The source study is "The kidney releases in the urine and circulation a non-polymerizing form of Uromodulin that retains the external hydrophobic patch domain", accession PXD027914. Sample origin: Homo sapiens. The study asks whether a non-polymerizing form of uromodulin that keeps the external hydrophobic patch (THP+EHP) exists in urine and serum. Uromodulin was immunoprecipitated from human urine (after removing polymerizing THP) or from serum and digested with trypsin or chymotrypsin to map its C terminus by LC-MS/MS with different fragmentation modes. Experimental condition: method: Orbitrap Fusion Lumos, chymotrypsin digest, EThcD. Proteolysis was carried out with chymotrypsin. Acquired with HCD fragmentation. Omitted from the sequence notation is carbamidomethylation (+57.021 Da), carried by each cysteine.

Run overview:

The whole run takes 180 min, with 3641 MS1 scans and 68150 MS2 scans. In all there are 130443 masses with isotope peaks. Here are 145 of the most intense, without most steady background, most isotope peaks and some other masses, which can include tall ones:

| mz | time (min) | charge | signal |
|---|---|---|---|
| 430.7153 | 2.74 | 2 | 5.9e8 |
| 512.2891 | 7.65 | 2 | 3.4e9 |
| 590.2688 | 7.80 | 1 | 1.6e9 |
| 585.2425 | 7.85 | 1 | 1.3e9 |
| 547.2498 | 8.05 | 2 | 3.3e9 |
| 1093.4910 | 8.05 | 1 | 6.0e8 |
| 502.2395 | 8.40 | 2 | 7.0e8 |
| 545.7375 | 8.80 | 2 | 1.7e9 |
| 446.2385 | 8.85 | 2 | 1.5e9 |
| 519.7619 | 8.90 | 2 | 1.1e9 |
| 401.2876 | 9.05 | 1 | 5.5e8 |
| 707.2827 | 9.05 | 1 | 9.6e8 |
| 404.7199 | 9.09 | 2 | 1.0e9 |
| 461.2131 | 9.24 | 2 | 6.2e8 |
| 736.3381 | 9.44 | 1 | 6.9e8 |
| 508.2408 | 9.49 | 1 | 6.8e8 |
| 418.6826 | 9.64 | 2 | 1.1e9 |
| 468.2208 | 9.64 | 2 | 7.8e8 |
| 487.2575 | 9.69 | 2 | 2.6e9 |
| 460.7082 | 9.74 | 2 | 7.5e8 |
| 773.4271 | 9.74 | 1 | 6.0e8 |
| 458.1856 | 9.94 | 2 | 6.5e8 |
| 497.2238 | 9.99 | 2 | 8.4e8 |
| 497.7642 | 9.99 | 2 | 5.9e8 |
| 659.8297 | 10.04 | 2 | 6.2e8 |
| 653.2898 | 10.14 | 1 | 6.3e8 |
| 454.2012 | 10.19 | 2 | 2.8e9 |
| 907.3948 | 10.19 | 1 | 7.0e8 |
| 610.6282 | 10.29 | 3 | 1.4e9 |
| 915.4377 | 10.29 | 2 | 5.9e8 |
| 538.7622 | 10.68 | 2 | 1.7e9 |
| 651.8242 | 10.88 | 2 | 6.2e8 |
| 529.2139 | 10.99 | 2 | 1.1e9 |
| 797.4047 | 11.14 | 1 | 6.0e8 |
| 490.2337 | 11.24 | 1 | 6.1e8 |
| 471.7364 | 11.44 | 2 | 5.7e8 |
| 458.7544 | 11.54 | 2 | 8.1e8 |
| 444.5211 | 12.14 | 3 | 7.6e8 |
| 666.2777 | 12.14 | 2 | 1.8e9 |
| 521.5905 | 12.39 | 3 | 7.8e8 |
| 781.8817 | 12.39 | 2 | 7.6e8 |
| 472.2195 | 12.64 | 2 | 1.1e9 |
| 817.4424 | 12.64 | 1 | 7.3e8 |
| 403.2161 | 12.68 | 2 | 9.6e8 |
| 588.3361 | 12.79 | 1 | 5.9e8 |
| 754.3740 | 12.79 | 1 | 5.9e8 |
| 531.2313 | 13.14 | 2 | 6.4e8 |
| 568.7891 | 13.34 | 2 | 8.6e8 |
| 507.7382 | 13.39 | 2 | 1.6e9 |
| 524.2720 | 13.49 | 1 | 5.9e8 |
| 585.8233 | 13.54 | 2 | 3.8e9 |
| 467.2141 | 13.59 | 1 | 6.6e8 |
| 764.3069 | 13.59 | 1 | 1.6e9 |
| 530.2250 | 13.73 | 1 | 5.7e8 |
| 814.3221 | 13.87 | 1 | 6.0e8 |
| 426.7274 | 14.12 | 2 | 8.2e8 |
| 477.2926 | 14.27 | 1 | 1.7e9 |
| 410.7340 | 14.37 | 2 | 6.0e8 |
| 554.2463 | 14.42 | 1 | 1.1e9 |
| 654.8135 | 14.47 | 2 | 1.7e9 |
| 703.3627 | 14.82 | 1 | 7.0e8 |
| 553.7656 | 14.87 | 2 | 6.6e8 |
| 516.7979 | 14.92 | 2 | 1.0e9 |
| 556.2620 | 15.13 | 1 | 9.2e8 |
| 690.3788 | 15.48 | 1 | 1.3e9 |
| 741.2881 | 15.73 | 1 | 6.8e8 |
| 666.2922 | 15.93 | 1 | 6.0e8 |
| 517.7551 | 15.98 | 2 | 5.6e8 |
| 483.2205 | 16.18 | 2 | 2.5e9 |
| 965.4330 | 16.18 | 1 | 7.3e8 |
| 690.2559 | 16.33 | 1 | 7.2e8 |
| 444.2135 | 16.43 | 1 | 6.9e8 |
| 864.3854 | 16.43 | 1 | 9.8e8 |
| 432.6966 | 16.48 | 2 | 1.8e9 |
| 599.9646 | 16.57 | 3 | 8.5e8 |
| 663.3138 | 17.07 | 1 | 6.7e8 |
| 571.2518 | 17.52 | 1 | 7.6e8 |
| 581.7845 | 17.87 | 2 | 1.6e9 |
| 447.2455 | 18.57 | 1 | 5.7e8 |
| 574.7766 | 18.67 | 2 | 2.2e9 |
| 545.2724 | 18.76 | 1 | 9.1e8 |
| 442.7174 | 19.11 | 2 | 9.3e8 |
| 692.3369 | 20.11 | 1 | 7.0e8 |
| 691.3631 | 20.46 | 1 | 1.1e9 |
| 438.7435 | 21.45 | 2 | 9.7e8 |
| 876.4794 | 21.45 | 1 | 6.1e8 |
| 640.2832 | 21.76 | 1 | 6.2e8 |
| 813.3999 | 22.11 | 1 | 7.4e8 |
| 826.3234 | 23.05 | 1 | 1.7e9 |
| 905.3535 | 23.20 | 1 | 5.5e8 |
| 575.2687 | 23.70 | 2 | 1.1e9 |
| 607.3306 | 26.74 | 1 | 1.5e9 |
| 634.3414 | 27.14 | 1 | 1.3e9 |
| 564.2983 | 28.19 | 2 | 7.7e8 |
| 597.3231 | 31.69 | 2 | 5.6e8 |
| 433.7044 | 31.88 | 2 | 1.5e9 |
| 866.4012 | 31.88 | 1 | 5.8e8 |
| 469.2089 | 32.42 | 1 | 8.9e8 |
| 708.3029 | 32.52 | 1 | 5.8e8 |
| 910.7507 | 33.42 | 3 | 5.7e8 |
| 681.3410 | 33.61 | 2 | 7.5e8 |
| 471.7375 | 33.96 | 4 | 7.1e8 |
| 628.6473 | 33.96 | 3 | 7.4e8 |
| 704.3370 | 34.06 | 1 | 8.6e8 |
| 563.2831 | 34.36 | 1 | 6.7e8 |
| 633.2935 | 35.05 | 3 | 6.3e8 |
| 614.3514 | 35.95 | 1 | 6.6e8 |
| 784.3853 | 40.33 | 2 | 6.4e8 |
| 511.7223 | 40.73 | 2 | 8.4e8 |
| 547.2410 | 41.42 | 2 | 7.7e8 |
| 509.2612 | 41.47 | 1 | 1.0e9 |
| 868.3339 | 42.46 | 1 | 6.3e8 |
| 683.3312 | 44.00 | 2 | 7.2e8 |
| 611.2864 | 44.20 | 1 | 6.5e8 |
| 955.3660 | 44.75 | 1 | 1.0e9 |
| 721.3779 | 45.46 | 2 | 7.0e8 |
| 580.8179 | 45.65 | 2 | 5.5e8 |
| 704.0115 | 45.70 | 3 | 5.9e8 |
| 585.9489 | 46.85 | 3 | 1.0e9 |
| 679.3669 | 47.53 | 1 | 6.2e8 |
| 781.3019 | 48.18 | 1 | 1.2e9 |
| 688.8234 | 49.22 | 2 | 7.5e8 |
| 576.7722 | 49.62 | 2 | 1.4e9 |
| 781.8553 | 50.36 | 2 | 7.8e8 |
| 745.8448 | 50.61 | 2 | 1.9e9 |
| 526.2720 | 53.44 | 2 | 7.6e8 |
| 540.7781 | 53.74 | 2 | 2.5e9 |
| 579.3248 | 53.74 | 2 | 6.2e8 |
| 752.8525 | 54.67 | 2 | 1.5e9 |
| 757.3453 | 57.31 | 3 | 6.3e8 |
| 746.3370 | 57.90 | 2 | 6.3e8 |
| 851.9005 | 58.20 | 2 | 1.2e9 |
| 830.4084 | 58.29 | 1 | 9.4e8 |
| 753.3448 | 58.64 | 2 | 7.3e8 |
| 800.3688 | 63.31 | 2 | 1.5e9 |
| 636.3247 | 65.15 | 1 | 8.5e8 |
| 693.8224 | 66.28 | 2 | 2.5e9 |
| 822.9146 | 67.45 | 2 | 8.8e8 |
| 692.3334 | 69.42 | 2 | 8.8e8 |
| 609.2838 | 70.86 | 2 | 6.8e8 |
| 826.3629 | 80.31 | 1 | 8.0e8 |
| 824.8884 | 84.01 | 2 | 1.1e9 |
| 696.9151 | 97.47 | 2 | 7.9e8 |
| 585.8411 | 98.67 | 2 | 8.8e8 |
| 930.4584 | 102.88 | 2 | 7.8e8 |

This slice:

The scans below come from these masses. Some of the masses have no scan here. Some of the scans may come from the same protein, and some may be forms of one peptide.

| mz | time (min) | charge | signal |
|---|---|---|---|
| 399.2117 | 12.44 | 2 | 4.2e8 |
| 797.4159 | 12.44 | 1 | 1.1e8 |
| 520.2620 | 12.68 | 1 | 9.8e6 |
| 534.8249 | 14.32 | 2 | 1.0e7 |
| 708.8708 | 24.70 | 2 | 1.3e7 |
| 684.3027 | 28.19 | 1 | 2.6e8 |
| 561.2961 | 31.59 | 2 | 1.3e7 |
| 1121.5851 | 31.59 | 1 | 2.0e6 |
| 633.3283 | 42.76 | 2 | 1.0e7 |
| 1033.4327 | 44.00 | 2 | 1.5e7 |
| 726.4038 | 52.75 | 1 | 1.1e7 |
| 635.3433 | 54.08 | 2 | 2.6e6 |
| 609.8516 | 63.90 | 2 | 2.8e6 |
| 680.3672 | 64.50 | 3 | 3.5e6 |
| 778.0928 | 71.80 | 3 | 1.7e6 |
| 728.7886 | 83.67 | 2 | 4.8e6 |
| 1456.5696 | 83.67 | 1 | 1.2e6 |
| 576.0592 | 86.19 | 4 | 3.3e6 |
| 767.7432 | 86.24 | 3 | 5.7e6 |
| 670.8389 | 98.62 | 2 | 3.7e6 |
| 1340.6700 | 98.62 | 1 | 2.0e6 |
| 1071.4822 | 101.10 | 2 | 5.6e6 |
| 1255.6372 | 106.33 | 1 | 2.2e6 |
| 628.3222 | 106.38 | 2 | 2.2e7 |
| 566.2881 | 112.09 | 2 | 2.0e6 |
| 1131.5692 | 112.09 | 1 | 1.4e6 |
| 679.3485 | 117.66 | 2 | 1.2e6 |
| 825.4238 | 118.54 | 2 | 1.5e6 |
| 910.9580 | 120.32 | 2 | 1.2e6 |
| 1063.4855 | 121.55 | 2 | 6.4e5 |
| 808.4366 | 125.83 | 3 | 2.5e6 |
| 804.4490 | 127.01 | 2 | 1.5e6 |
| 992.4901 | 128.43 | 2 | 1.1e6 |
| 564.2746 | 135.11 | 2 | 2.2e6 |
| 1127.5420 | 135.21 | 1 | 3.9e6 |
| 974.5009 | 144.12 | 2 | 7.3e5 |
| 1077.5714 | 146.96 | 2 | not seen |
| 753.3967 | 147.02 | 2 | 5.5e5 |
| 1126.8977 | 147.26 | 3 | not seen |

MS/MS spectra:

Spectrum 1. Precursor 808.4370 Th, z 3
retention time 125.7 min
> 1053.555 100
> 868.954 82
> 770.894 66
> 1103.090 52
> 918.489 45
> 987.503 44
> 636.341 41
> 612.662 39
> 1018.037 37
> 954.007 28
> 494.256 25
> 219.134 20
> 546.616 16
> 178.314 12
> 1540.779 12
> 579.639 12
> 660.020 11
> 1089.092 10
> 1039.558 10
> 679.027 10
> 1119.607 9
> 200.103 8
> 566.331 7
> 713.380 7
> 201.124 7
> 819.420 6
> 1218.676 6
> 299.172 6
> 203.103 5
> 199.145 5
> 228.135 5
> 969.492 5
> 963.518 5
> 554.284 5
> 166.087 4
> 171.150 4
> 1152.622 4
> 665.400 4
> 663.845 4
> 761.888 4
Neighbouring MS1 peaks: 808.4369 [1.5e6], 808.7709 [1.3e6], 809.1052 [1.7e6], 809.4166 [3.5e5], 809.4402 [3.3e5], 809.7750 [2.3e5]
Fragment assignments:
| m/z | ion |
|---|---|
| 219.134 | y2 +VT |
| 987.503 | b8 |
| 494.256 | b8 2+ |
| 663.845 | b11 2+ +PEL |
| 713.380 | b12 2+ +V |
| 1540.779 | b13 +D |
| 770.894 | b13 2+ |
| 819.420 | b14 2+ +P |
| 868.954 | b15 2+ +V |
| 918.489 | b16 2+ +V |
| 954.007 | b17 2+ +A |
| 1018.037 | b19 2+ +AG |
| 1053.555 | b20 2+ +A |
| 1103.090 | b21 2+ +V |
| 1152.622 | b22 2+ +V |
| 201.124 | y2-H2O |
| 969.492 | b8-H2O |
| 761.888 | b13-H2O 2+ |
| 171.150 | internal VV-CO |
| 199.145 | internal VV |
| 200.103 | internal AAG |
| 228.135 | internal GAV |
| 299.172 | internal VAAG |
| 554.284 | internal PELVD |
Shortlist:
1. RPRDVTFDPELVDPVVAAGAVVT, high

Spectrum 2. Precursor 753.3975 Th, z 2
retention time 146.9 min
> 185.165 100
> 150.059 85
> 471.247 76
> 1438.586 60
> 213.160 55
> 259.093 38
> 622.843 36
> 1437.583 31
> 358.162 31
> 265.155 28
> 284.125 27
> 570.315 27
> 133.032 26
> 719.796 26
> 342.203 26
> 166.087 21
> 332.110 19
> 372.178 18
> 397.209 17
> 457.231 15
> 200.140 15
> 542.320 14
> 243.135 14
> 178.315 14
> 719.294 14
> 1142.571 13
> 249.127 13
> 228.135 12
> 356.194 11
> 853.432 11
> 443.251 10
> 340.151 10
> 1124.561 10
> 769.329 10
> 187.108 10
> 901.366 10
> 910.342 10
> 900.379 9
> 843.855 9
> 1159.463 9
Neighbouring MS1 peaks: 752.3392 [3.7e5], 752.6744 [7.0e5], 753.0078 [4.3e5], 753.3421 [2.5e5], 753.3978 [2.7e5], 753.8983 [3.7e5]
Fragment assignments:
| m/z | ion |
|---|---|
| 166.087 | y1 +F |
| 265.155 | y2 +V |
| 228.135 | b2 +NL |
| 356.194 | b4 +GA |
| 1142.571 | b12 |
| 1124.561 | b12-H2O |
| 200.140 | a2 |
Shortlist:
1. NLGAVVSDVETGVVF, fairly high

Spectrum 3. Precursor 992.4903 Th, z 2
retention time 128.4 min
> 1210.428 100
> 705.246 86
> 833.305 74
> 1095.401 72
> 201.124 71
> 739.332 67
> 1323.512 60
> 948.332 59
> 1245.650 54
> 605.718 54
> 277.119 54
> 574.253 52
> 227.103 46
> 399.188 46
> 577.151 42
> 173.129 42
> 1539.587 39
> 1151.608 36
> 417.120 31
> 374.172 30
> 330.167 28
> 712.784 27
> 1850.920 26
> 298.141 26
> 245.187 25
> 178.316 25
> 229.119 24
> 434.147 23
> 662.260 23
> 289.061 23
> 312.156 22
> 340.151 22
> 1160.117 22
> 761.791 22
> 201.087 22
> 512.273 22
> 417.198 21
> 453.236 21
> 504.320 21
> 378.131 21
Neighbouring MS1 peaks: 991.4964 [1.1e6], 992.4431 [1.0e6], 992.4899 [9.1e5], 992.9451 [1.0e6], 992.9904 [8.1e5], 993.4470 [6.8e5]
Fragment assignments:
| m/z | ion |
|---|---|
| 739.332 | y6 |
| 504.320 | b4 |
| 1245.650 | b11 |
| 277.119 | y2-H2O |
Shortlist:
1. YIKVLDVNDNAPEFAEF, low

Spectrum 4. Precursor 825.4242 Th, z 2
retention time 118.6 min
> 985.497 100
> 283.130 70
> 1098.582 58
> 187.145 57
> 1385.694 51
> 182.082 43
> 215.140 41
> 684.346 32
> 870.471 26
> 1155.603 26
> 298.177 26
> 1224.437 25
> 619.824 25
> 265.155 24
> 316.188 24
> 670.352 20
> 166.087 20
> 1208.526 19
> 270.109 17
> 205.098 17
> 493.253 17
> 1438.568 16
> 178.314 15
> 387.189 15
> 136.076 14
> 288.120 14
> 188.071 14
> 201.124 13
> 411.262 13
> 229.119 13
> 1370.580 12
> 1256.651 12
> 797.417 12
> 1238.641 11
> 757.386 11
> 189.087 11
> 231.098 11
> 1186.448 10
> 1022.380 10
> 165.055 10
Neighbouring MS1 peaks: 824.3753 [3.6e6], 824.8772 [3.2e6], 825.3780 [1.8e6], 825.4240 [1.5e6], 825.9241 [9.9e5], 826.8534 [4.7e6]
Fragment assignments:
| m/z | ion |
|---|---|
| 166.087 | y1 +F |
| 265.155 | y2 +V |
| 189.087 | b2 +ST |
| 670.352 | b6 |
| 757.386 | b7 +S |
| 870.471 | b8 +L |
| 985.497 | b9 +D |
| 493.253 | b9 2+ |
| 1098.582 | b10 +I |
| 1155.603 | b11 +G |
| 1256.651 | b12 +T |
| 1385.694 | b13 +E |
| 1238.641 | b12-H2O |
| 619.824 | b12-H2O 2+ |
| 684.346 | b13-H2O 2+ |
| 201.124 | internal LS |
| 229.119 | internal N(+0.98)L |
| 231.098 | internal TE |
| 270.109 | internal GTE-H2O |
| 288.120 | internal GTE |
| 387.189 | internal DIGT |
Shortlist:
1. STPRN(+0.98)LSLDIGTEVF, fairly high

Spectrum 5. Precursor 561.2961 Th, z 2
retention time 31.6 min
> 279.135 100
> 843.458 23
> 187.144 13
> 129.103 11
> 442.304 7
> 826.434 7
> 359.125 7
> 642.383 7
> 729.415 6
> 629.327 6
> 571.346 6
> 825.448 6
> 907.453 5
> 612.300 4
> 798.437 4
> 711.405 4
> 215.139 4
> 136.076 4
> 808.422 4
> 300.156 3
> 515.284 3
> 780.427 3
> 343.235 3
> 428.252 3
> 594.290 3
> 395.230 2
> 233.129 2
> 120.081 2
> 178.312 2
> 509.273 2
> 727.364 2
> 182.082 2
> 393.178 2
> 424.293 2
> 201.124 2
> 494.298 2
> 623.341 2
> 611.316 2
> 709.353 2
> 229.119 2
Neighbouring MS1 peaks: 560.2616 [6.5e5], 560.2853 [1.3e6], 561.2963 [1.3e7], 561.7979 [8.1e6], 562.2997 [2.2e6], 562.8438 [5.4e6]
Fragment assignments:
| m/z | ion |
|---|---|
| 182.082 | y1 +Y |
| 279.135 | y2 +P |
| 393.178 | y3 +N |
| 907.453 | y8 |
| 215.139 | b2 +TL |
| 343.235 | b3 +K |
| 442.304 | b4 +V |
| 571.346 | b5 +E |
| 642.383 | b6 +A |
| 729.415 | b7 +S |
| 843.458 | b8 +N |
| 424.293 | b4-H2O |
| 711.405 | b7-H2O |
| 825.448 | b8-H2O |
| 826.434 | b8-NH3 |
| 187.144 | a2 |
| 201.124 | internal VE-CO |
| 229.119 | internal VE |
| 300.156 | internal VEA |
| 428.252 | internal KVEA |
| 136.076 | immonium Y |
Shortlist:
1. TLKVEASNPY, high

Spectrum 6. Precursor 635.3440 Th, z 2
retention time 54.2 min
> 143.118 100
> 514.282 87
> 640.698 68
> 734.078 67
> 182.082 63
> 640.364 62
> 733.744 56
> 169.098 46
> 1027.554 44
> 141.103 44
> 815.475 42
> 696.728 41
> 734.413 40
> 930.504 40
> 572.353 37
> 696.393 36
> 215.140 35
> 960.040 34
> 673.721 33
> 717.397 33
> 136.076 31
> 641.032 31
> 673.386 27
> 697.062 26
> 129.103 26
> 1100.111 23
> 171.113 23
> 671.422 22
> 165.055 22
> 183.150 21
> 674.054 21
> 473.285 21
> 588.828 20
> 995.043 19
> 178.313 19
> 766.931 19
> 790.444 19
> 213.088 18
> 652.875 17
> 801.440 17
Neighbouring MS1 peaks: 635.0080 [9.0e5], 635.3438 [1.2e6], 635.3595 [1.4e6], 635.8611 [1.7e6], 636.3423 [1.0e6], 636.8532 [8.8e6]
Fragment assignments:
| m/z | ion |
|---|---|
| 473.285 | y4 |
| 572.353 | y5 +V |
| 671.422 | y6 +V |
| 815.475 | y8 +GS |
| 930.504 | y9 +D |
| 1027.554 | y10 +P |
| 514.282 | y10 2+ |
| 215.140 | a2 |
Shortlist:
1. ELPDGSVVINAR, high

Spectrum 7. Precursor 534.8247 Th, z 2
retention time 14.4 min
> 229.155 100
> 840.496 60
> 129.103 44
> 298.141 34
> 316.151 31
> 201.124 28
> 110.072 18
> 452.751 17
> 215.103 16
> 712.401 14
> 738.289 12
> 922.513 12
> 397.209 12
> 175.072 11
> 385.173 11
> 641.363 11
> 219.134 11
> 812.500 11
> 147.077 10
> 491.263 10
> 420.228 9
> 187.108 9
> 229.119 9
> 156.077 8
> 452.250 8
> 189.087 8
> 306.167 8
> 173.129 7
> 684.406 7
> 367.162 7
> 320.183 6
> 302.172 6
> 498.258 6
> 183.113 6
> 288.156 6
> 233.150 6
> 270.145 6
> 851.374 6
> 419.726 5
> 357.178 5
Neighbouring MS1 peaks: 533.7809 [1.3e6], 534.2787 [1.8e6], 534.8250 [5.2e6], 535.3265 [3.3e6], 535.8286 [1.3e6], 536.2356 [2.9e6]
Fragment assignments:
| m/z | ion |
|---|---|
| 229.155 | y2 +PL |
| 812.500 | y8 |
| 684.406 | b7 |
| 840.496 | b9 +GV |
| 183.113 | b2-NH3 |
| 270.145 | b6-NH3 2+ |
| 357.178 | internal GAVE |
Shortlist:
1. KAGAVEKGVPL, medium

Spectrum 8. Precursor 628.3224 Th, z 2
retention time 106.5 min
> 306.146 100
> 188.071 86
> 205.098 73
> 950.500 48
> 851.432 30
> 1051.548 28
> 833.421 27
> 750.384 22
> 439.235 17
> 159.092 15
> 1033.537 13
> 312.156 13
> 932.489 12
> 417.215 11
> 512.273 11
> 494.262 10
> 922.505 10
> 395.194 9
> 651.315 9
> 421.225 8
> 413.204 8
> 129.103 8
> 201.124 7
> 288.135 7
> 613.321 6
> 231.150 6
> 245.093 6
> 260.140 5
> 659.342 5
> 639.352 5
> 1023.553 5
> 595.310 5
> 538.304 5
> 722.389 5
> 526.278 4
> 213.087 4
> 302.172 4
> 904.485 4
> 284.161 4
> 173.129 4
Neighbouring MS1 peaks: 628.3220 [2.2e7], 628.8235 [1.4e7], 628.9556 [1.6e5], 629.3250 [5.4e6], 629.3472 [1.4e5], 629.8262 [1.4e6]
Fragment assignments:
| m/z | ion |
|---|---|
| 205.098 | y1 +W |
| 306.146 | y2 +T |
| 439.235 | b3 +KYF |
| 651.315 | b5 +PD |
| 750.384 | b6 +V |
| 851.432 | b7 +T |
| 950.500 | b8 +V |
| 1051.548 | b9 +T |
| 526.278 | b9 2+ |
| 288.135 | y2-H2O |
| 421.225 | b3-H2O |
| 833.421 | b7-H2O |
| 417.215 | b7-H2O 2+ |
| 932.489 | b8-H2O |
| 1033.537 | b9-H2O |
| 722.389 | a6 |
| 922.505 | a8 |
| 1023.553 | a9 |
| 173.129 | internal VT-CO |
| 201.124 | internal VT |
| 213.087 | internal PD |
| 284.161 | internal TVT-H2O |
| 302.172 | internal TVT |
| 312.156 | internal PDV |
| 413.204 | internal PDVT |
| 512.273 | internal PDVTV |
| 613.321 | internal PDVTVT |
| 159.092 | immonium W |
Shortlist:
1. KYFPDVTVTW, high

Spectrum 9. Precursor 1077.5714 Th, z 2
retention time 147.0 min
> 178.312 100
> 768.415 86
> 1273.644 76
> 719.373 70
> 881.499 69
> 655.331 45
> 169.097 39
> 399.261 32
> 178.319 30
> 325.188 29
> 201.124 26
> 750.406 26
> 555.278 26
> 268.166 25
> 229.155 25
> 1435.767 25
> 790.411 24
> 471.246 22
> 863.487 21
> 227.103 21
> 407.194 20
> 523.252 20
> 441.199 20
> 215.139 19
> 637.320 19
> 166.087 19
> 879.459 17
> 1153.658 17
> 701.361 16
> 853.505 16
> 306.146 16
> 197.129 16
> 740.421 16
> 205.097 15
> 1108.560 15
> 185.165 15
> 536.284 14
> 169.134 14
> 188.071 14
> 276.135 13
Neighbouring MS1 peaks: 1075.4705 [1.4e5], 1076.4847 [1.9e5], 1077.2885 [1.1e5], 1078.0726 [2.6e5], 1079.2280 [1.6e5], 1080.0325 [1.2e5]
Fragment assignments:
| m/z | ion |
|---|---|
| 166.087 | y1 +F |
| 523.252 | y5 |
| 719.373 | y7 +PV |
| 790.411 | y8 +A |
| 1273.644 | y13 |
| 655.331 | b6 |
| 768.415 | b7 +L |
| 881.499 | b8 +I |
| 1435.767 | b14 |
| 701.361 | y7-H2O |
| 637.320 | b6-H2O |
| 750.406 | b7-H2O |
| 863.487 | b8-H2O |
| 740.421 | a7 |
| 853.505 | a8 |
| 169.097 | internal AP |
| 169.134 | internal PV-CO |
| 197.129 | internal PV |
| 215.139 | internal TL |
| 268.166 | internal VAP |
| 325.188 | internal PVQ |
| 441.199 | internal PVDE |
| 555.278 | internal PTGEVA |
Shortlist:
1. LPVDETLIPTGEVAPVQGTAF, fairly high

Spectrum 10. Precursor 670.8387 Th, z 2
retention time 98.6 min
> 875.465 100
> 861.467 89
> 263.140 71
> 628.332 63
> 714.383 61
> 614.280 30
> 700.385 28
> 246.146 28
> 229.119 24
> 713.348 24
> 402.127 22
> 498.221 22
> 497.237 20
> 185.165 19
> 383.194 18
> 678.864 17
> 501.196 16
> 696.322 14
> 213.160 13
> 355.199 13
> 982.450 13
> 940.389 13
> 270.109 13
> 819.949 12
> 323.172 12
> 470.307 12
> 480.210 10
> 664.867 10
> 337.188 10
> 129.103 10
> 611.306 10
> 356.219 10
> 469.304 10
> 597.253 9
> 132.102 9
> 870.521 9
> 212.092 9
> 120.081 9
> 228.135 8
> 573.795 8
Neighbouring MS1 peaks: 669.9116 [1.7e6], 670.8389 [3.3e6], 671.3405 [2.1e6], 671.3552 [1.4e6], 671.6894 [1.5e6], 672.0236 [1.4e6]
Fragment assignments:
| m/z | ion |
|---|---|
| 132.102 | y1 +L |
| 246.146 | y2 +N |
| 628.332 | y6 |
| 213.160 | b2 +IV |
| 614.280 | b6 |
| 713.348 | b7 +V |
| 982.450 | b10 +PDG |
| 228.135 | y2-H2O |
| 229.119 | y2-NH3 |
| 611.306 | y6-NH3 |
| 597.253 | b6-NH3 |
| 696.322 | b7-NH3 |
| 185.165 | a2 |
| 270.109 | internal PDG |
| 383.194 | internal PDGL |
| 402.127 | internal NDGD |
| 497.237 | internal PDGLN |
Shortlist:
1. IVNDGDVPDGLNL, high

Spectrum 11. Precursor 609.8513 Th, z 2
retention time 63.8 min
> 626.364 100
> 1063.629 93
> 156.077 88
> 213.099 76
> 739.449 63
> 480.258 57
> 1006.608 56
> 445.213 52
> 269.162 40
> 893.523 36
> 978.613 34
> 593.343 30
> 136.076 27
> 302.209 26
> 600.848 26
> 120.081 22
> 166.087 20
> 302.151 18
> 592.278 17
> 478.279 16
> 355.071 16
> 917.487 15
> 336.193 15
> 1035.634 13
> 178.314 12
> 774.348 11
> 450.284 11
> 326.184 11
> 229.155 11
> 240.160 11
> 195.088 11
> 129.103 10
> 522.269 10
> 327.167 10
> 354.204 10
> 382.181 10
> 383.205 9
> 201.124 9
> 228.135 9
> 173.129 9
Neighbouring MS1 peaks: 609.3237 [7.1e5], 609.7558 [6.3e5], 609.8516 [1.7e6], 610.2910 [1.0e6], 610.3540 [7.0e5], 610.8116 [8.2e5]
Fragment assignments: no assignments
Shortlist: unidentified

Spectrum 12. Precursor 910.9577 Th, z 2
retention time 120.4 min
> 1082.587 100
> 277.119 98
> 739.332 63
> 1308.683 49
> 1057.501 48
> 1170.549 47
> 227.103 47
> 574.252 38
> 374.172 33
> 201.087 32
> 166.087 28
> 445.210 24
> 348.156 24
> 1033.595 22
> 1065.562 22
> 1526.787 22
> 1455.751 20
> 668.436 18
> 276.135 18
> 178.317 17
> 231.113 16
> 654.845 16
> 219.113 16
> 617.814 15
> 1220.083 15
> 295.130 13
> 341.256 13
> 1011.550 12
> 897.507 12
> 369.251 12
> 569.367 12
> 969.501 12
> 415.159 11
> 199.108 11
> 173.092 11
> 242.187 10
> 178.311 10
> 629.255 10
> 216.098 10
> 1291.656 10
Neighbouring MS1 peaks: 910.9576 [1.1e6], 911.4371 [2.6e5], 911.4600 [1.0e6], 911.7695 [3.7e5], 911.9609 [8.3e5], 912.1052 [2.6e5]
Fragment assignments:
| m/z | ion |
|---|---|
| 166.087 | y1 +F |
| 295.130 | y2 +E |
| 739.332 | y6 |
| 242.187 | b2 +IK |
| 341.256 | b3 +V |
| 569.367 | b5 +LD |
| 668.436 | b6 +V |
| 897.507 | b8 +ND |
| 1011.550 | b9 +N |
| 1082.587 | b10 +A |
| 1308.683 | b12 +PE |
| 654.845 | b12 2+ |
| 1455.751 | b13 +F |
| 1526.787 | b14 +A |
| 277.119 | y2-H2O |
| 348.156 | y3-H2O |
| 1065.562 | b10-NH3 |
| 1291.656 | b12-NH3 |
| 173.092 | internal AE-CO |
| 199.108 | internal PE-CO |
| 201.087 | internal AE |
| 219.113 | internal FA |
| 227.103 | internal PE |
| 374.172 | internal PEF |
| 415.159 | internal NDNA |
| 445.210 | internal APEF |
| 574.252 | internal PEFAE |
Shortlist:
1. IKVLDVNDNAPEFAEF, high

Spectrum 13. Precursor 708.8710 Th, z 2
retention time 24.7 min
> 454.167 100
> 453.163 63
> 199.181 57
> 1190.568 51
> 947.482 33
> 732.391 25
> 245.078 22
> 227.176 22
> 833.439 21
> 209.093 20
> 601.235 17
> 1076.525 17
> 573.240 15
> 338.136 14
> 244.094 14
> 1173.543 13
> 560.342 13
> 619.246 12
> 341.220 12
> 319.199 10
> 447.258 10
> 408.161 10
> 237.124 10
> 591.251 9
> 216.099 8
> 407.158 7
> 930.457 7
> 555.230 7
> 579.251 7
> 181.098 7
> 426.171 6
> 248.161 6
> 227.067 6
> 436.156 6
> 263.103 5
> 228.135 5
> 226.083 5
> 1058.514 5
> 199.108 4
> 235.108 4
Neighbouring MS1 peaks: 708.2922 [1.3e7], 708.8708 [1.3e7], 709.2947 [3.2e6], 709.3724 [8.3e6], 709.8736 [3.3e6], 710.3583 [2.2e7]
Fragment assignments:
| m/z | ion |
|---|---|
| 248.161 | y2 +TK |
| 319.199 | y3 +A |
| 447.258 | y4 +Q |
| 560.342 | y5 +I |
| 732.391 | y7 +GD |
| 833.439 | y8 +T |
| 947.482 | y9 +N |
| 1076.525 | y10 +E |
| 1190.568 | y11 +N |
| 227.176 | b2 +II |
| 341.220 | b3 +N |
| 930.457 | y9-NH3 |
| 1058.514 | y10-H2O |
| 1173.543 | y11-NH3 |
| 199.181 | a2 |
| 216.099 | internal NT |
| 226.083 | internal NE-H2O |
| 228.135 | internal IN |
| 244.094 | internal NE |
Shortlist:
1. IINENTGDIQATK, high

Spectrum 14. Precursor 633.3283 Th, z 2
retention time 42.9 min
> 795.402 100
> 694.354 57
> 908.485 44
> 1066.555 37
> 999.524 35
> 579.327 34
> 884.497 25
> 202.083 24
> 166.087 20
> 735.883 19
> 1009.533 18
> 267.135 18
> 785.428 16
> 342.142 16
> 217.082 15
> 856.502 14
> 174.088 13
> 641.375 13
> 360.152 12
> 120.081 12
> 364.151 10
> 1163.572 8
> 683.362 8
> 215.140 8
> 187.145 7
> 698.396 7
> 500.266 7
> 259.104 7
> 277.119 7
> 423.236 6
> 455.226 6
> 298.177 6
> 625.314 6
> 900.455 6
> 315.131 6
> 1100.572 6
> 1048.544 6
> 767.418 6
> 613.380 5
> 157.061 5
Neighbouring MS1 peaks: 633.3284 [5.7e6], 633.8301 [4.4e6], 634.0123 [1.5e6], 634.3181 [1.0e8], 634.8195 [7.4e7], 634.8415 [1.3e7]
Fragment assignments:
| m/z | ion |
|---|---|
| 166.087 | y1 +F |
| 267.135 | y2 +T |
| 641.375 | b6 |
| 698.396 | b7 +G |
| 785.428 | b8 +S |
| 884.497 | b9 +V |
| 999.524 | b10 +D |
| 500.266 | b10 2+ |
| 1100.572 | b11 +T |
| 364.151 | y3-H2O |
| 767.418 | b8-H2O |
| 613.380 | a6 |
| 856.502 | a9 |
| 120.081 | immonium F |
Shortlist:
1. VSGRQIGSVDTF, high

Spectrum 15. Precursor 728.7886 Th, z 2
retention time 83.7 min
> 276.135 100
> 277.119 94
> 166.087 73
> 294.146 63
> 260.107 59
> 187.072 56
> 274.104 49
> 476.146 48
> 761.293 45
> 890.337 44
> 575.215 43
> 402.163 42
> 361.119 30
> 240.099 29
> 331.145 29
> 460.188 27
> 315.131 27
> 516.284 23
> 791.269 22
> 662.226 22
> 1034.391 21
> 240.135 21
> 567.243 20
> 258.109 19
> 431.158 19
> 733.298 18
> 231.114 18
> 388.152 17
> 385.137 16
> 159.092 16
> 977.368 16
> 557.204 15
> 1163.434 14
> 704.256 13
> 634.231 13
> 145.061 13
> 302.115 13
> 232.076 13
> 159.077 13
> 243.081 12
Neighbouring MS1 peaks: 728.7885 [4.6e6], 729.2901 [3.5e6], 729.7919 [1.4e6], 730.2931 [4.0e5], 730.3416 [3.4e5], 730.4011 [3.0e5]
Fragment assignments:
| m/z | ion |
|---|---|
| 166.087 | y1 +F |
| 294.146 | y2 +Q |
| 567.243 | y5 +SGE |
| 260.107 | b2 +VC |
| 331.145 | b3 +A |
| 460.188 | b4 +E |
| 575.215 | b5 +D |
| 761.293 | b6 +W |
| 890.337 | b7 +E |
| 977.368 | b8 +S |
| 1034.391 | b9 +G |
| 1163.434 | b10 +E |
| 276.135 | y2-H2O |
| 277.119 | y2-NH3 |
| 557.204 | b5-H2O |
| 733.298 | a6 |
| 145.061 | internal SG |
| 159.077 | internal GE-CO |
| 187.072 | internal GE |
| 232.076 | internal CA |
| 240.099 | internal EQ-H2O |
| 258.109 | internal EQ |
| 274.104 | internal ESG |
| 302.115 | internal DW |
| 315.131 | internal GEQ |
| 361.119 | internal CAE |
| 402.163 | internal SGEQ |
| 431.158 | internal EDW |
| 476.146 | internal CAED |
| 159.092 | immonium W |
Shortlist:
1. VCAEDWESGEQF, high

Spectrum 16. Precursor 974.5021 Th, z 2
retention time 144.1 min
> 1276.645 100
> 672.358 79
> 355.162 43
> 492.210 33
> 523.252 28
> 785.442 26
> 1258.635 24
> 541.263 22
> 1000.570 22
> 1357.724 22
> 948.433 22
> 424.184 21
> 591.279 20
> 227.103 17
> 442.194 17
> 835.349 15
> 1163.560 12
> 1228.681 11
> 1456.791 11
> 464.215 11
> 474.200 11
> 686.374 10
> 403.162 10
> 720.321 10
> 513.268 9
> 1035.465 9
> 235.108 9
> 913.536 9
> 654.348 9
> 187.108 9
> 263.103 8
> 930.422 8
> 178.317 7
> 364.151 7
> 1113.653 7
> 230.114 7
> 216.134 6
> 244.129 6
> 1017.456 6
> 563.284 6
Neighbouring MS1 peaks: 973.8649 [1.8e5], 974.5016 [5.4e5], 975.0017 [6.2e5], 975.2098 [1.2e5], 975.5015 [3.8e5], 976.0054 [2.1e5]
Fragment assignments:
| m/z | ion |
|---|---|
| 672.358 | y6 |
| 785.442 | y7 +I |
| 913.536 | y8 +K |
| 1000.570 | y9 +S |
| 1113.653 | y10 +I |
| 1228.681 | y11 +D |
| 1357.724 | y12 +E |
| 1456.791 | y13 +V |
| 263.103 | b2 +DF |
| 364.151 | b3 +T |
| 492.210 | b5 +GA |
| 591.279 | b6 +V |
| 720.321 | b7 +E |
| 835.349 | b8 +D |
| 948.433 | b9 +I |
| 1035.465 | b10 +S |
| 1163.560 | b11 +K |
| 1276.645 | b12 +I |
| 654.348 | y6-H2O |
| 403.162 | b4-H2O |
| 474.200 | b5-H2O |
| 930.422 | b9-H2O |
| 1017.456 | b10-H2O |
| 1258.635 | b12-H2O |
| 235.108 | a2 |
| 464.215 | a5 |
| 563.284 | a6 |
| 187.108 | internal SV |
| 216.134 | internal SK |
| 227.103 | internal PE |
| 230.114 | internal TGA |
| 355.162 | internal PEQ |
| 442.194 | internal PEQS |
| 541.263 | internal PEQSV |
Shortlist:
1. DFTGAVEDISKIPEQSVL, high

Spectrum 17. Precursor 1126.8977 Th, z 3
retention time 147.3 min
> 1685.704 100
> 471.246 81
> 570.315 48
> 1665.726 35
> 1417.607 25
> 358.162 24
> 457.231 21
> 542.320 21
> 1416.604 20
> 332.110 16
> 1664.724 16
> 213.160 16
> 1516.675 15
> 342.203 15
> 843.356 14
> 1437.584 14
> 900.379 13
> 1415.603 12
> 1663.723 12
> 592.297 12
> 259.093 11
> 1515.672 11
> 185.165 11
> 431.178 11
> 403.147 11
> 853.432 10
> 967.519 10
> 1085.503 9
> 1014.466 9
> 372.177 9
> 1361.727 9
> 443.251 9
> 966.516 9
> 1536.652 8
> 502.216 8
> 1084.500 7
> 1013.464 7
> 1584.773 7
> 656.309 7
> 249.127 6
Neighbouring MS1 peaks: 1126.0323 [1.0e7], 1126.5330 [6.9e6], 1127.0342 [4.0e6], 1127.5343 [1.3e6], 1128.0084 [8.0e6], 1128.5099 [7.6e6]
Fragment assignments: no assignments
Shortlist: no reliable match

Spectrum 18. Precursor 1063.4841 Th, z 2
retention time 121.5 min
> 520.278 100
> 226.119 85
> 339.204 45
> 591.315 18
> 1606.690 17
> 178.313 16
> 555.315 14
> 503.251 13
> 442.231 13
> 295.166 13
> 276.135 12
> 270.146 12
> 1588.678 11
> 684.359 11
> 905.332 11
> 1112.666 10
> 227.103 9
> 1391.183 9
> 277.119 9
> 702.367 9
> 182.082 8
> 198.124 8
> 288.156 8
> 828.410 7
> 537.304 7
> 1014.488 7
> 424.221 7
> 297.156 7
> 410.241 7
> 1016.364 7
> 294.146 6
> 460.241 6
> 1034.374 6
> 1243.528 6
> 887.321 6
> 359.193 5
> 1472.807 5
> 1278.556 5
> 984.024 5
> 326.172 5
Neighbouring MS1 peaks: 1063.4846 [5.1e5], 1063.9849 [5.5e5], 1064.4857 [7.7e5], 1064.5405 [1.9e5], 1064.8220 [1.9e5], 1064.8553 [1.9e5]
Fragment assignments:
| m/z | ion |
|---|---|
| 182.082 | y1 +Y |
| 295.166 | y2 +L |
| 520.278 | y4 +PQ |
| 591.315 | y5 +A |
| 288.156 | b3 +SSL |
| 359.193 | b4 +A |
| 460.241 | b5 +T |
| 702.367 | b7 +LE |
| 1278.556 | b13 |
| 1606.690 | b16 +EQA |
| 503.251 | y4-NH3 |
| 270.146 | b3-H2O |
| 442.231 | b5-H2O |
| 555.315 | b6-H2O |
| 684.359 | b7-H2O |
| 828.410 | b9-H2O |
| 1588.678 | b16-H2O |
| 198.124 | internal PQ-CO |
| 226.119 | internal PQ |
| 297.156 | internal QAP |
| 339.204 | internal PQL |
| 410.241 | internal APQL |
Shortlist:
1. SSLATLEGSMDGEEQAPQLY, fairly high

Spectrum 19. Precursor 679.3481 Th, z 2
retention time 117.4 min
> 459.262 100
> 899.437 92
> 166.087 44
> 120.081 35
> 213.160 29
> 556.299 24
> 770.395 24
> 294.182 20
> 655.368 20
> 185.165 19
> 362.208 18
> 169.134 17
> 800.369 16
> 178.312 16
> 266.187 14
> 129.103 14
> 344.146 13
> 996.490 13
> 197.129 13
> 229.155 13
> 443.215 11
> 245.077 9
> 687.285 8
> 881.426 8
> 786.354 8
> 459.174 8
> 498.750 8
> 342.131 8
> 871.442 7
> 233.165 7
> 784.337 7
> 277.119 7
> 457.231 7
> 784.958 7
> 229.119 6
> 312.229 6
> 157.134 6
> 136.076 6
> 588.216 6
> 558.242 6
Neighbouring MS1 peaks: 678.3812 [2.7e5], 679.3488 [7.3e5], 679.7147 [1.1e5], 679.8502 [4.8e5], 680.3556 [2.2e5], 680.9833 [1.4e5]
Fragment assignments:
| m/z | ion |
|---|---|
| 166.087 | y1 +F |
| 362.208 | y3 +PV |
| 459.262 | y4 +P |
| 213.160 | b2 +IV |
| 312.229 | b3 +V |
| 556.299 | b5 +ED |
| 655.368 | b6 +V |
| 770.395 | b7 +D |
| 899.437 | b8 +E |
| 996.490 | b9 +P |
| 881.426 | b8-H2O |
| 185.165 | a2 |
| 871.442 | a8 |
| 169.134 | internal PV-CO |
| 197.129 | internal PV |
| 229.119 | internal VE |
| 245.077 | internal ED |
| 294.182 | internal PPV |
| 342.131 | internal DEP |
| 344.146 | internal VED |
| 443.215 | internal VVED |
| 459.174 | internal EDVD |
| 120.081 | immonium F |
Shortlist:
1. IVVEDVDEPPVF, high

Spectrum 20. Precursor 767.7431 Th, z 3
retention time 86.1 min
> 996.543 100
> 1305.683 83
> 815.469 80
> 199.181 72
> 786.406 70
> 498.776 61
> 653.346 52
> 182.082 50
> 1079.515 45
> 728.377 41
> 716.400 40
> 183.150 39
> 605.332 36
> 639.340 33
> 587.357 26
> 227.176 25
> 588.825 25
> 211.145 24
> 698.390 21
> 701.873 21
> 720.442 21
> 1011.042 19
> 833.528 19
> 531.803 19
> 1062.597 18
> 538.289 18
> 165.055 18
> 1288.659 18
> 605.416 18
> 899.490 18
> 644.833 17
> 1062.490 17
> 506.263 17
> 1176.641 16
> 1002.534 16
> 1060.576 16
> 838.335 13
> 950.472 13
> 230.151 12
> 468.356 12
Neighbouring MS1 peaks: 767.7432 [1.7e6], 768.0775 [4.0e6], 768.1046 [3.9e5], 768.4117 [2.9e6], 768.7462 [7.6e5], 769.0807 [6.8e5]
Fragment assignments:
| m/z | ion |
|---|---|
| 182.082 | y1 +Y |
| 538.289 | y4 +KEV |
| 639.340 | y5 +T |
| 786.406 | y6 +F |
| 899.490 | y7 +I |
| 996.543 | y8 +P |
| 498.776 | y8 2+ |
| 227.176 | b2 +II |
| 468.356 | b4 +KI |
| 605.416 | b5 +H |
| 720.442 | b6 +D |
| 833.528 | b7 +I |
| 1062.597 | b9 +ND |
| 531.803 | b9 2+ |
| 1176.641 | b10 +N |
| 588.825 | b10 2+ |
| 1305.683 | b11 +E |
| 653.346 | b11 2+ |
| 701.873 | b12 2+ +P |
| 1011.042 | b17 2+ |
| 1060.576 | b18 2+ +V |
| 1288.659 | b11-NH3 |
| 644.833 | b11-NH3 2+ |
| 1002.534 | b17-NH3 2+ |
| 199.181 | a2 |
| 183.150 | internal PI-CO |
| 211.145 | internal PI |
| 230.151 | internal TK |
| 506.263 | internal FTKE |
| 587.357 | internal PIFTK |
| 716.400 | internal PIFTKE |
Shortlist:
1. IIKIHDINDNEPIFTKEVY, high

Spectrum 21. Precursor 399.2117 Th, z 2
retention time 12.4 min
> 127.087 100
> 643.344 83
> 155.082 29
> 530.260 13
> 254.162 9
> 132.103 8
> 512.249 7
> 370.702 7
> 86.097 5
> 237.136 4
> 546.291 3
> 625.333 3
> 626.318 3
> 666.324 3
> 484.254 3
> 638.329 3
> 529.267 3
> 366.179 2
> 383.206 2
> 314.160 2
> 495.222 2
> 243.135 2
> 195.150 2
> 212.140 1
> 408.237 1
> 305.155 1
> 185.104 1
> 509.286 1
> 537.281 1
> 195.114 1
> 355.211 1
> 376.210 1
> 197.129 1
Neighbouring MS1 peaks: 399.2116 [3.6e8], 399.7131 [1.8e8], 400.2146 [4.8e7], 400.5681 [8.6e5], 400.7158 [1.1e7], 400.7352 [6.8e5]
Fragment assignments:
| m/z | ion |
|---|---|
| 132.103 | y1 +L |
| 546.291 | y4 +REE |
| 643.344 | y5 +P |
| 370.702 | y6 2+ +P |
| 155.082 | b2 +GP |
| 408.237 | b4 +PR |
| 537.281 | b5 +E |
| 666.324 | b6 +E |
| 243.135 | y2-H2O |
| 529.267 | y4-NH3 |
| 625.333 | y5-H2O |
| 626.318 | y5-NH3 |
| 127.087 | a2 |
| 509.286 | a5 |
| 638.329 | a6 |
| 195.114 | internal PP |
| 254.162 | internal PR |
| 383.206 | internal PRE |
| 512.249 | internal PREE |
| 86.097 | immonium L/I |
Shortlist:
1. GPPREEL, high

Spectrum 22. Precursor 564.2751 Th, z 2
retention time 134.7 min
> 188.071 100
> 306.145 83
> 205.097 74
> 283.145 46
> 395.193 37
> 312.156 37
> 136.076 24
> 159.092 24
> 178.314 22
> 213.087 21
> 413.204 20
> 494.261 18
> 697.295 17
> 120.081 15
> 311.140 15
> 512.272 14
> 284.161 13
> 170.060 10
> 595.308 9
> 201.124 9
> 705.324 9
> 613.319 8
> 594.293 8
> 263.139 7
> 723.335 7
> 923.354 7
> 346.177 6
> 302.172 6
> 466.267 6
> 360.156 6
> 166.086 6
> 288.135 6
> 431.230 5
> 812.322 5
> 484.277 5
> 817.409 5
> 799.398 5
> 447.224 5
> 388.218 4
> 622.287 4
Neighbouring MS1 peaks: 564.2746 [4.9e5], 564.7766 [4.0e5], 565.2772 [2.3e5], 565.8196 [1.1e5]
Against scan 8, the neutral mass is about 128.09 Da lighter. Shared peaks include scan 8's y1 and y2. Moved by the same mass: scan 8's b3 to 311.140 (b2 here), b6 to 622.287 (b5 here), b7 to 723.335 (b6 here).
Fragment assignments:
| m/z | ion |
|---|---|
| 205.097 | y1 +W |
| 306.145 | y2 +T |
| 817.409 | y7 |
| 311.140 | b2 +YF |
| 622.287 | b5 +PDV |
| 723.335 | b6 +T |
| 288.135 | y2-H2O |
| 799.398 | y7-H2O |
| 705.324 | b6-H2O |
| 283.145 | a2 |
| 594.293 | a5 |
| 201.124 | internal VT |
| 213.087 | internal PD |
| 284.161 | internal TVT-H2O |
| 302.172 | internal TVT |
| 312.156 | internal PDV |
| 360.156 | internal FPD |
| 413.204 | internal PDVT |
| 512.272 | internal PDVTV |
| 613.319 | internal PDVTVT |
| 120.081 | immonium F |
| 136.076 | immonium Y |
| 159.092 | immonium W |
Shortlist:
1. YFPDVTVTW, high

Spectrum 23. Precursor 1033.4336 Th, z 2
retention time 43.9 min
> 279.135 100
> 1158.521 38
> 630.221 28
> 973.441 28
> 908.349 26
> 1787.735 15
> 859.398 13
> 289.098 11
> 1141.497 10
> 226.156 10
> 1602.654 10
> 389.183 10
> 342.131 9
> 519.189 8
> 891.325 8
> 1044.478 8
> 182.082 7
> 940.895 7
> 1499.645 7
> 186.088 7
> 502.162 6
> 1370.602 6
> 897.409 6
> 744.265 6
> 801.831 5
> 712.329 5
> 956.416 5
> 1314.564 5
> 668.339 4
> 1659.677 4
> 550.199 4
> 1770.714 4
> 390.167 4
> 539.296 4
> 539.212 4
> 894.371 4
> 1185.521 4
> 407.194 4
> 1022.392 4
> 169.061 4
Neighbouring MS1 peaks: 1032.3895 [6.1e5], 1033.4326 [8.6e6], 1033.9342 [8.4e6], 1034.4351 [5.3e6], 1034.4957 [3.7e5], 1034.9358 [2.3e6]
Fragment assignments:
| m/z | ion |
|---|---|
| 182.082 | y1 +Y |
| 279.135 | y2 +P |
| 407.194 | y3 +Q |
| 908.349 | y7 |
| 1022.392 | y8 +N |
| 940.895 | y15 2+ |
| 186.088 | b2 +GQ |
| 539.296 | b5 +PKQ |
| 668.339 | b6 +E |
| 897.409 | b8 +ND |
| 1044.478 | b9 +F |
| 1158.521 | b10 +N |
| 1370.602 | b12 +PD |
| 1499.645 | b13 +E |
| 1659.677 | b14 +C |
| 1787.735 | b15 +Q |
| 894.371 | b15 2+ |
| 389.183 | y3-H2O |
| 390.167 | y3-NH3 |
| 550.199 | y4-NH3 |
| 891.325 | y7-NH3 |
| 169.061 | b2-NH3 |
| 1141.497 | b10-NH3 |
| 1770.714 | b15-NH3 |
| 226.156 | internal PK |
| 289.098 | internal CQ |
| 342.131 | internal PDE |
| 502.162 | internal PDEC |
| 630.221 | internal PDECQ |
| 712.329 | internal PKQEND |
Shortlist:
1. GQPKQENDFNPDECQPY, high

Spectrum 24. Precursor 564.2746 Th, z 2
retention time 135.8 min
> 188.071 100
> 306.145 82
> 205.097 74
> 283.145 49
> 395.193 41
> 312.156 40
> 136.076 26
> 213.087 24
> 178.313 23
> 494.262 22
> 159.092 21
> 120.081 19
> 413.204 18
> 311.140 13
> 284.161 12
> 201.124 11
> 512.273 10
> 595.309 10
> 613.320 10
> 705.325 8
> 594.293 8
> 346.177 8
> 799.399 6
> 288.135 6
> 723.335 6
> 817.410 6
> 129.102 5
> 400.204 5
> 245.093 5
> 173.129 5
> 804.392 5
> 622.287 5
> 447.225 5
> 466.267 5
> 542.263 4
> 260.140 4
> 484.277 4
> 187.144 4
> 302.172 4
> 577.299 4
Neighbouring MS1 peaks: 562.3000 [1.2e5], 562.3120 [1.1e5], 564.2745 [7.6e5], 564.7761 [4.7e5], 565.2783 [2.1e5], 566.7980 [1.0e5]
The same precursor as scan 22. The peaks in common include scan 22's b2, b5, b6, y1, y2 and y7.
Fragment assignments:
| m/z | ion |
|---|---|
| 205.097 | y1 +W |
| 306.145 | y2 +T |
| 817.410 | y7 |
| 311.140 | b2 +YF |
| 622.287 | b5 +PDV |
| 723.335 | b6 +T |
| 288.135 | y2-H2O |
| 799.399 | y7-H2O |
| 705.325 | b6-H2O |
| 804.392 | b7-H2O |
| 283.145 | a2 |
| 594.293 | a5 |
| 173.129 | internal VT-CO |
| 201.124 | internal VT |
| 213.087 | internal PD |
| 284.161 | internal TVT-H2O |
| 302.172 | internal TVT |
| 312.156 | internal PDV |
| 413.204 | internal PDVT |
| 512.273 | internal PDVTV |
| 613.320 | internal PDVTVT |
| 120.081 | immonium F |
| 136.076 | immonium Y |
| 159.092 | immonium W |
Shortlist:
1. YFPDVTVTW, high

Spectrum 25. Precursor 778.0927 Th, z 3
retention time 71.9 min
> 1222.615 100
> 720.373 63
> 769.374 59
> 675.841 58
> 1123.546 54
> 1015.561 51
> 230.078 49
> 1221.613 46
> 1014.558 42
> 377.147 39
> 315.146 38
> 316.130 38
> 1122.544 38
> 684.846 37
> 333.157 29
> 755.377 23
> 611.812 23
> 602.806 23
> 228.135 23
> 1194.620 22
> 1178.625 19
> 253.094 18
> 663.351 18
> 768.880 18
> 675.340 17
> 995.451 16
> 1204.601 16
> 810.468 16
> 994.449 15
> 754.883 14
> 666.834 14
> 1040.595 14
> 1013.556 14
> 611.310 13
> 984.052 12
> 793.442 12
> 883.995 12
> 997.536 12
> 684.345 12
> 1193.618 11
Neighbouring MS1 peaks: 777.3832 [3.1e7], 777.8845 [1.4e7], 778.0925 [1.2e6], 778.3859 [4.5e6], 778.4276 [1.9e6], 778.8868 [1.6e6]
Fragment assignments: no assignments
Shortlist: no confident match

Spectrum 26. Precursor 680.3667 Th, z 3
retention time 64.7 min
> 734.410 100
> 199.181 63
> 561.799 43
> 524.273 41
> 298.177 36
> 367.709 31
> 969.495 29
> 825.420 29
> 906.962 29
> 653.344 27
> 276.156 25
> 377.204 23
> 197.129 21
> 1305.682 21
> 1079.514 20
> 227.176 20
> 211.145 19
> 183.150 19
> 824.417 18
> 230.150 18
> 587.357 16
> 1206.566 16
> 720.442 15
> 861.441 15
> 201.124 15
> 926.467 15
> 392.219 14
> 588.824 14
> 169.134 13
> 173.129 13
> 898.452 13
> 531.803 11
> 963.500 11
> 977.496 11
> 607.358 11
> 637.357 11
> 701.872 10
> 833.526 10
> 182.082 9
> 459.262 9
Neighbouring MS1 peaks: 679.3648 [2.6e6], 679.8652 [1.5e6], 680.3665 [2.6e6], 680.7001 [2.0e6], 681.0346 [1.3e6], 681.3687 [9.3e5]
Against scan 20, this peptide measures about 262.13 Da lighter. The peaks in common include that scan's b2, b6, b7, b9 2+, b10 2+, b11, b11 2+ and b12 2+. Moved by the same mass: that scan's y4 to 276.156 (y2 here), y5 to 377.204 (y3 here), y6 to 524.273 (y4 here), y7 to 637.357 (y5 here), y8 to 734.410 (y6 here).
Fragment assignments:
| m/z | ion |
|---|---|
| 276.156 | y2 +KE |
| 377.204 | y3 +T |
| 524.273 | y4 +F |
| 637.357 | y5 +I |
| 734.410 | y6 +P |
| 367.709 | y6 2+ |
| 977.496 | y8 +NE |
| 1206.566 | y10 +ND |
| 906.962 | y15 2+ |
| 963.500 | y16 2+ +I |
| 227.176 | b2 +II |
| 720.442 | b6 |
| 833.526 | b7 +I |
| 531.803 | b9 2+ +ND |
| 588.824 | b10 2+ +N |
| 1305.682 | b11 +E |
| 653.344 | b11 2+ |
| 701.872 | b12 2+ +P |
| 898.452 | y15-NH3 2+ |
| 169.134 | b3-H2O 2+ |
| 199.181 | a2 |
| 183.150 | internal PI-CO |
| 211.145 | internal PI |
| 230.150 | internal TK |
| 459.262 | internal PIFT |
| 587.357 | internal PIFTK |
Shortlist:
1. IIKIHDINDNEPIFTKE, high

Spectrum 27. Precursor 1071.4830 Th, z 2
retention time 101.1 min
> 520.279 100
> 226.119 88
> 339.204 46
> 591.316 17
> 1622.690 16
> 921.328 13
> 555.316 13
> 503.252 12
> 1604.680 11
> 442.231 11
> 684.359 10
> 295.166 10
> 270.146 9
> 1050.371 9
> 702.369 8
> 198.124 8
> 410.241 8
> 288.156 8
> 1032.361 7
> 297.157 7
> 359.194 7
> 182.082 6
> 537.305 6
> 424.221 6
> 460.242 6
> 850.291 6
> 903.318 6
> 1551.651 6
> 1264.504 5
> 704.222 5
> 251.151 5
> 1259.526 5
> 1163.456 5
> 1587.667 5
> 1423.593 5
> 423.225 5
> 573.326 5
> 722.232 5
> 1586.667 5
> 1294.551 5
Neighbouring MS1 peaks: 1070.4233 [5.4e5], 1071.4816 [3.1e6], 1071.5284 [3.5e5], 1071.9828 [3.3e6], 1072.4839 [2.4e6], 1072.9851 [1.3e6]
Relative to scan 18, this peptide measures about 16.00 Da heavier. Recurring here: scan 18's b3, b4, b5, b7, y1, y2, y4 and y5. Moved by the same mass: that scan's b13 to 1294.551, b16 to 1622.690.
Fragment assignments:
| m/z | ion |
|---|---|
| 182.082 | y1 +Y |
| 295.166 | y2 +L |
| 423.225 | y3 +Q |
| 520.279 | y4 +P |
| 591.316 | y5 +A |
| 288.156 | b3 +SSL |
| 359.194 | b4 +A |
| 460.242 | b5 +T |
| 573.326 | b6 +L |
| 702.369 | b7 +E |
| 1294.551 | b13 |
| 1423.593 | b14 +E |
| 1551.651 | b15 +Q |
| 1622.690 | b16 +A |
| 503.252 | y4-NH3 |
| 270.146 | b3-H2O |
| 442.231 | b5-H2O |
| 555.316 | b6-H2O |
| 684.359 | b7-H2O |
| 1604.680 | b16-H2O |
| 198.124 | internal PQ-CO |
| 226.119 | internal PQ |
| 297.157 | internal QAP |
| 339.204 | internal PQL |
| 410.241 | internal APQL |
Shortlist:
1. SSLATLEGSM(+15.99)DGEEQAPQLY, high

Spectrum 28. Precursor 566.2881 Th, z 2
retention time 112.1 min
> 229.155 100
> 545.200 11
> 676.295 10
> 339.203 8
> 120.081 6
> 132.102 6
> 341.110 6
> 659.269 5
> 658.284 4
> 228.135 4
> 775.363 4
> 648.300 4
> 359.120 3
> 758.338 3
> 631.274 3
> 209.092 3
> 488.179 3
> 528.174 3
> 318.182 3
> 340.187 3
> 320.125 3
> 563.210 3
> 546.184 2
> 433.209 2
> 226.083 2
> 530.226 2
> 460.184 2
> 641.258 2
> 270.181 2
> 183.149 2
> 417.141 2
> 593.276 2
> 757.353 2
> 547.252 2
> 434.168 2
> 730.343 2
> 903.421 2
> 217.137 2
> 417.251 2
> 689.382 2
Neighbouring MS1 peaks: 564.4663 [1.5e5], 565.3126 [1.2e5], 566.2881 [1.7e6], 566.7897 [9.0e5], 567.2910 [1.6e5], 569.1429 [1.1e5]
Fragment assignments:
| m/z | ion |
|---|---|
| 132.102 | y1 +L |
| 229.155 | y2 +P |
| 359.120 | b3 +END |
| 563.210 | b5 +FG |
| 676.295 | b6 +L |
| 775.363 | b7 +V |
| 903.421 | b8 +Q |
| 339.203 | y3-H2O |
| 340.187 | y3-NH3 |
| 226.083 | b2-H2O |
| 341.110 | b3-H2O |
| 488.179 | b4-H2O |
| 545.200 | b5-H2O |
| 546.184 | b5-NH3 |
| 658.284 | b6-H2O |
| 659.269 | b6-NH3 |
| 757.353 | b7-H2O |
| 758.338 | b7-NH3 |
| 648.300 | a6 |
| 228.135 | internal VQ |
| 270.181 | internal GLV |
| 318.182 | internal FGL |
| 320.125 | internal DFG |
| 417.251 | internal FGLV |
| 433.209 | internal DFGL |
| 434.168 | internal NDFG |
| 120.081 | immonium F |
Shortlist:
1. ENDFGLVQPL, high

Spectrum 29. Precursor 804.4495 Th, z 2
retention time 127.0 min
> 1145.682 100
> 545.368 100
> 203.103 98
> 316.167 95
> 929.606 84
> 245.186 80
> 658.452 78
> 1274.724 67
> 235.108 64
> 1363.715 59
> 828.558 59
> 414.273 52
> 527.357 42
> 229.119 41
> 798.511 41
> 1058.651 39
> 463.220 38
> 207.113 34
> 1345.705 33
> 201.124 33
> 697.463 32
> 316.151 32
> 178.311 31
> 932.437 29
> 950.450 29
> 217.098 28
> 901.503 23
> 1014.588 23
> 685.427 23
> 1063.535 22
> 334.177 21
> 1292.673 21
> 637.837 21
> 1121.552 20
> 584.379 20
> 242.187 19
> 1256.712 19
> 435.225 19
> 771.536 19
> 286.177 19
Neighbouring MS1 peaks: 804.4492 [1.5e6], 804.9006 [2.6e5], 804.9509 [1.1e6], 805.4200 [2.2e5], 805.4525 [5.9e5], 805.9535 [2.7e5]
Fragment assignments:
| m/z | ion |
|---|---|
| 245.186 | y2 +LL |
| 545.368 | y5 +KTA |
| 658.452 | y6 +I |
| 771.536 | y7 +I |
| 828.558 | y8 +G |
| 929.606 | y9 +T |
| 1058.651 | y10 +E |
| 1145.682 | y11 +S |
| 1274.724 | y12 +E |
| 235.108 | b2 +FS |
| 334.177 | b3 +V |
| 463.220 | b4 +E |
| 950.450 | b9 |
| 1063.535 | b10 +I |
| 1292.673 | b12 +KT |
| 1363.715 | b13 +A |
| 527.357 | y5-H2O |
| 1256.712 | y12-H2O |
| 217.098 | b2-H2O |
| 316.167 | b3-H2O |
| 932.437 | b9-H2O |
| 637.837 | b12-H2O 2+ |
| 1345.705 | b13-H2O |
| 207.113 | a2 |
| 435.225 | a4 |
| 201.124 | internal VE-CO |
| 229.119 | internal VE |
| 242.187 | internal IK |
| 286.177 | internal TAL |
| 316.151 | internal SVE |
| 414.273 | internal IKTA |
Shortlist:
1. FSVESETGIIKTALL, high

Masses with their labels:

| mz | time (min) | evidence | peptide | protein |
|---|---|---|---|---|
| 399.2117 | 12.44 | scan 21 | GPPREEL | - |
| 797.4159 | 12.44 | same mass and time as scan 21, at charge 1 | GPPREEL | - |
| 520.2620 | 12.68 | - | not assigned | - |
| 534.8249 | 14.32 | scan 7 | KAGAVEKGVPL (uncertain) | - |
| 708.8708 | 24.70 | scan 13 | IINENTGDIQATK | CDH6 |
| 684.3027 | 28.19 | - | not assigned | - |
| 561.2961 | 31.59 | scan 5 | TLKVEASNPY | CDH6 |
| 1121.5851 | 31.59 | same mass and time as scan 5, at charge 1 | TLKVEASNPY | CDH6 |
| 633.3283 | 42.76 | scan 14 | VSGRQIGSVDTF | NEU1 |
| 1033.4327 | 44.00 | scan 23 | GQPKQENDFNPDECQPY | NEU1 |
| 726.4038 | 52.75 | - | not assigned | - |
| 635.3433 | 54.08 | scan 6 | ELPDGSVVINAR | NEU1 |
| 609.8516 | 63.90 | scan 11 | not assigned | - |
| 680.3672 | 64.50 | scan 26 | IIKIHDINDNEPIFTKE | CDH6 |
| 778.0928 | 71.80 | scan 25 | not assigned | - |
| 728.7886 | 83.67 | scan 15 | VCAEDWESGEQF | - |
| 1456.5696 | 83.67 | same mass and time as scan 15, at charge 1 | VCAEDWESGEQF | - |
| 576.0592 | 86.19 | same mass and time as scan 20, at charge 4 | IIKIHDINDNEPIFTKEVY | CDH6 |
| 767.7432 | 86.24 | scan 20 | IIKIHDINDNEPIFTKEVY | CDH6 |
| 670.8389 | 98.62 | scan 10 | IVNDGDVPDGLNL | NEU1 |
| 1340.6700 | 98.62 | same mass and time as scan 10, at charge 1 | IVNDGDVPDGLNL | NEU1 |
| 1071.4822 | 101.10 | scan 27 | SSLATLEGSM(+15.99)DGEEQAPQLY | NEU1 |
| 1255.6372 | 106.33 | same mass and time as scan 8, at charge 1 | KYFPDVTVTW | - |
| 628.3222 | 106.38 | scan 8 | KYFPDVTVTW | - |
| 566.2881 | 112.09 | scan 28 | ENDFGLVQPL | NEU1 |
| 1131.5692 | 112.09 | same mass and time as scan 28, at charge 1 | ENDFGLVQPL | NEU1 |
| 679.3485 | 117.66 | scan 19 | IVVEDVDEPPVF | CDH6 |
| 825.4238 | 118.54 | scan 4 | STPRN(+0.98)LSLDIGTEVF | NEU1 |
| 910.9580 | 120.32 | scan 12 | IKVLDVNDNAPEFAEF | CDH6 |
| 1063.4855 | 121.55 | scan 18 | SSLATLEGSMDGEEQAPQLY | NEU1 |
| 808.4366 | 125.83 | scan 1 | RPRDVTFDPELVDPVVAAGAVVT | NEU1 |
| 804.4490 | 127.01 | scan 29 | FSVESETGIIKTALL | CDH6 |
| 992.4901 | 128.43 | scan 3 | YIKVLDVNDNAPEFAEF (uncertain) | CDH6, if the peptide is right |
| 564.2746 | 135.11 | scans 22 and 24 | YFPDVTVTW | - |
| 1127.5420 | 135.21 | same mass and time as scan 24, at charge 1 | YFPDVTVTW | - |
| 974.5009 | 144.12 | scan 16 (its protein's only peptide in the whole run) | DFTGAVEDISKIPEQSVL | GOT2 (rests on one peptide) |
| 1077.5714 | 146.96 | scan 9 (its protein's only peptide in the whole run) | LPVDETLIPTGEVAPVQGTAF | GALM (rests on one peptide) |
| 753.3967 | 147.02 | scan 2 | NLGAVVSDVETGVVF | NEU1 |
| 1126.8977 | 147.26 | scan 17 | not assigned | - |

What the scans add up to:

- Scans 1, 2, 4, 6, 10, 14, 18, 23, 27 and 28: 9 peptides of Sialidase-1 (NEU1, Q99519). These scans cover residues 48-57, 66-77, 127-152, 182-196, 252-280, 303-325 and 371-390 of its 415 residues.
- Scans 5, 12, 13, 19, 20, 26 and 29: 7 peptides of Cadherin-6 (CDH6, P55285). These scans cover residues 102-114, 146-164, 208-222, 344-353, 372-383 and 476-491 of its 790 residues. Scan 3 may belong here too.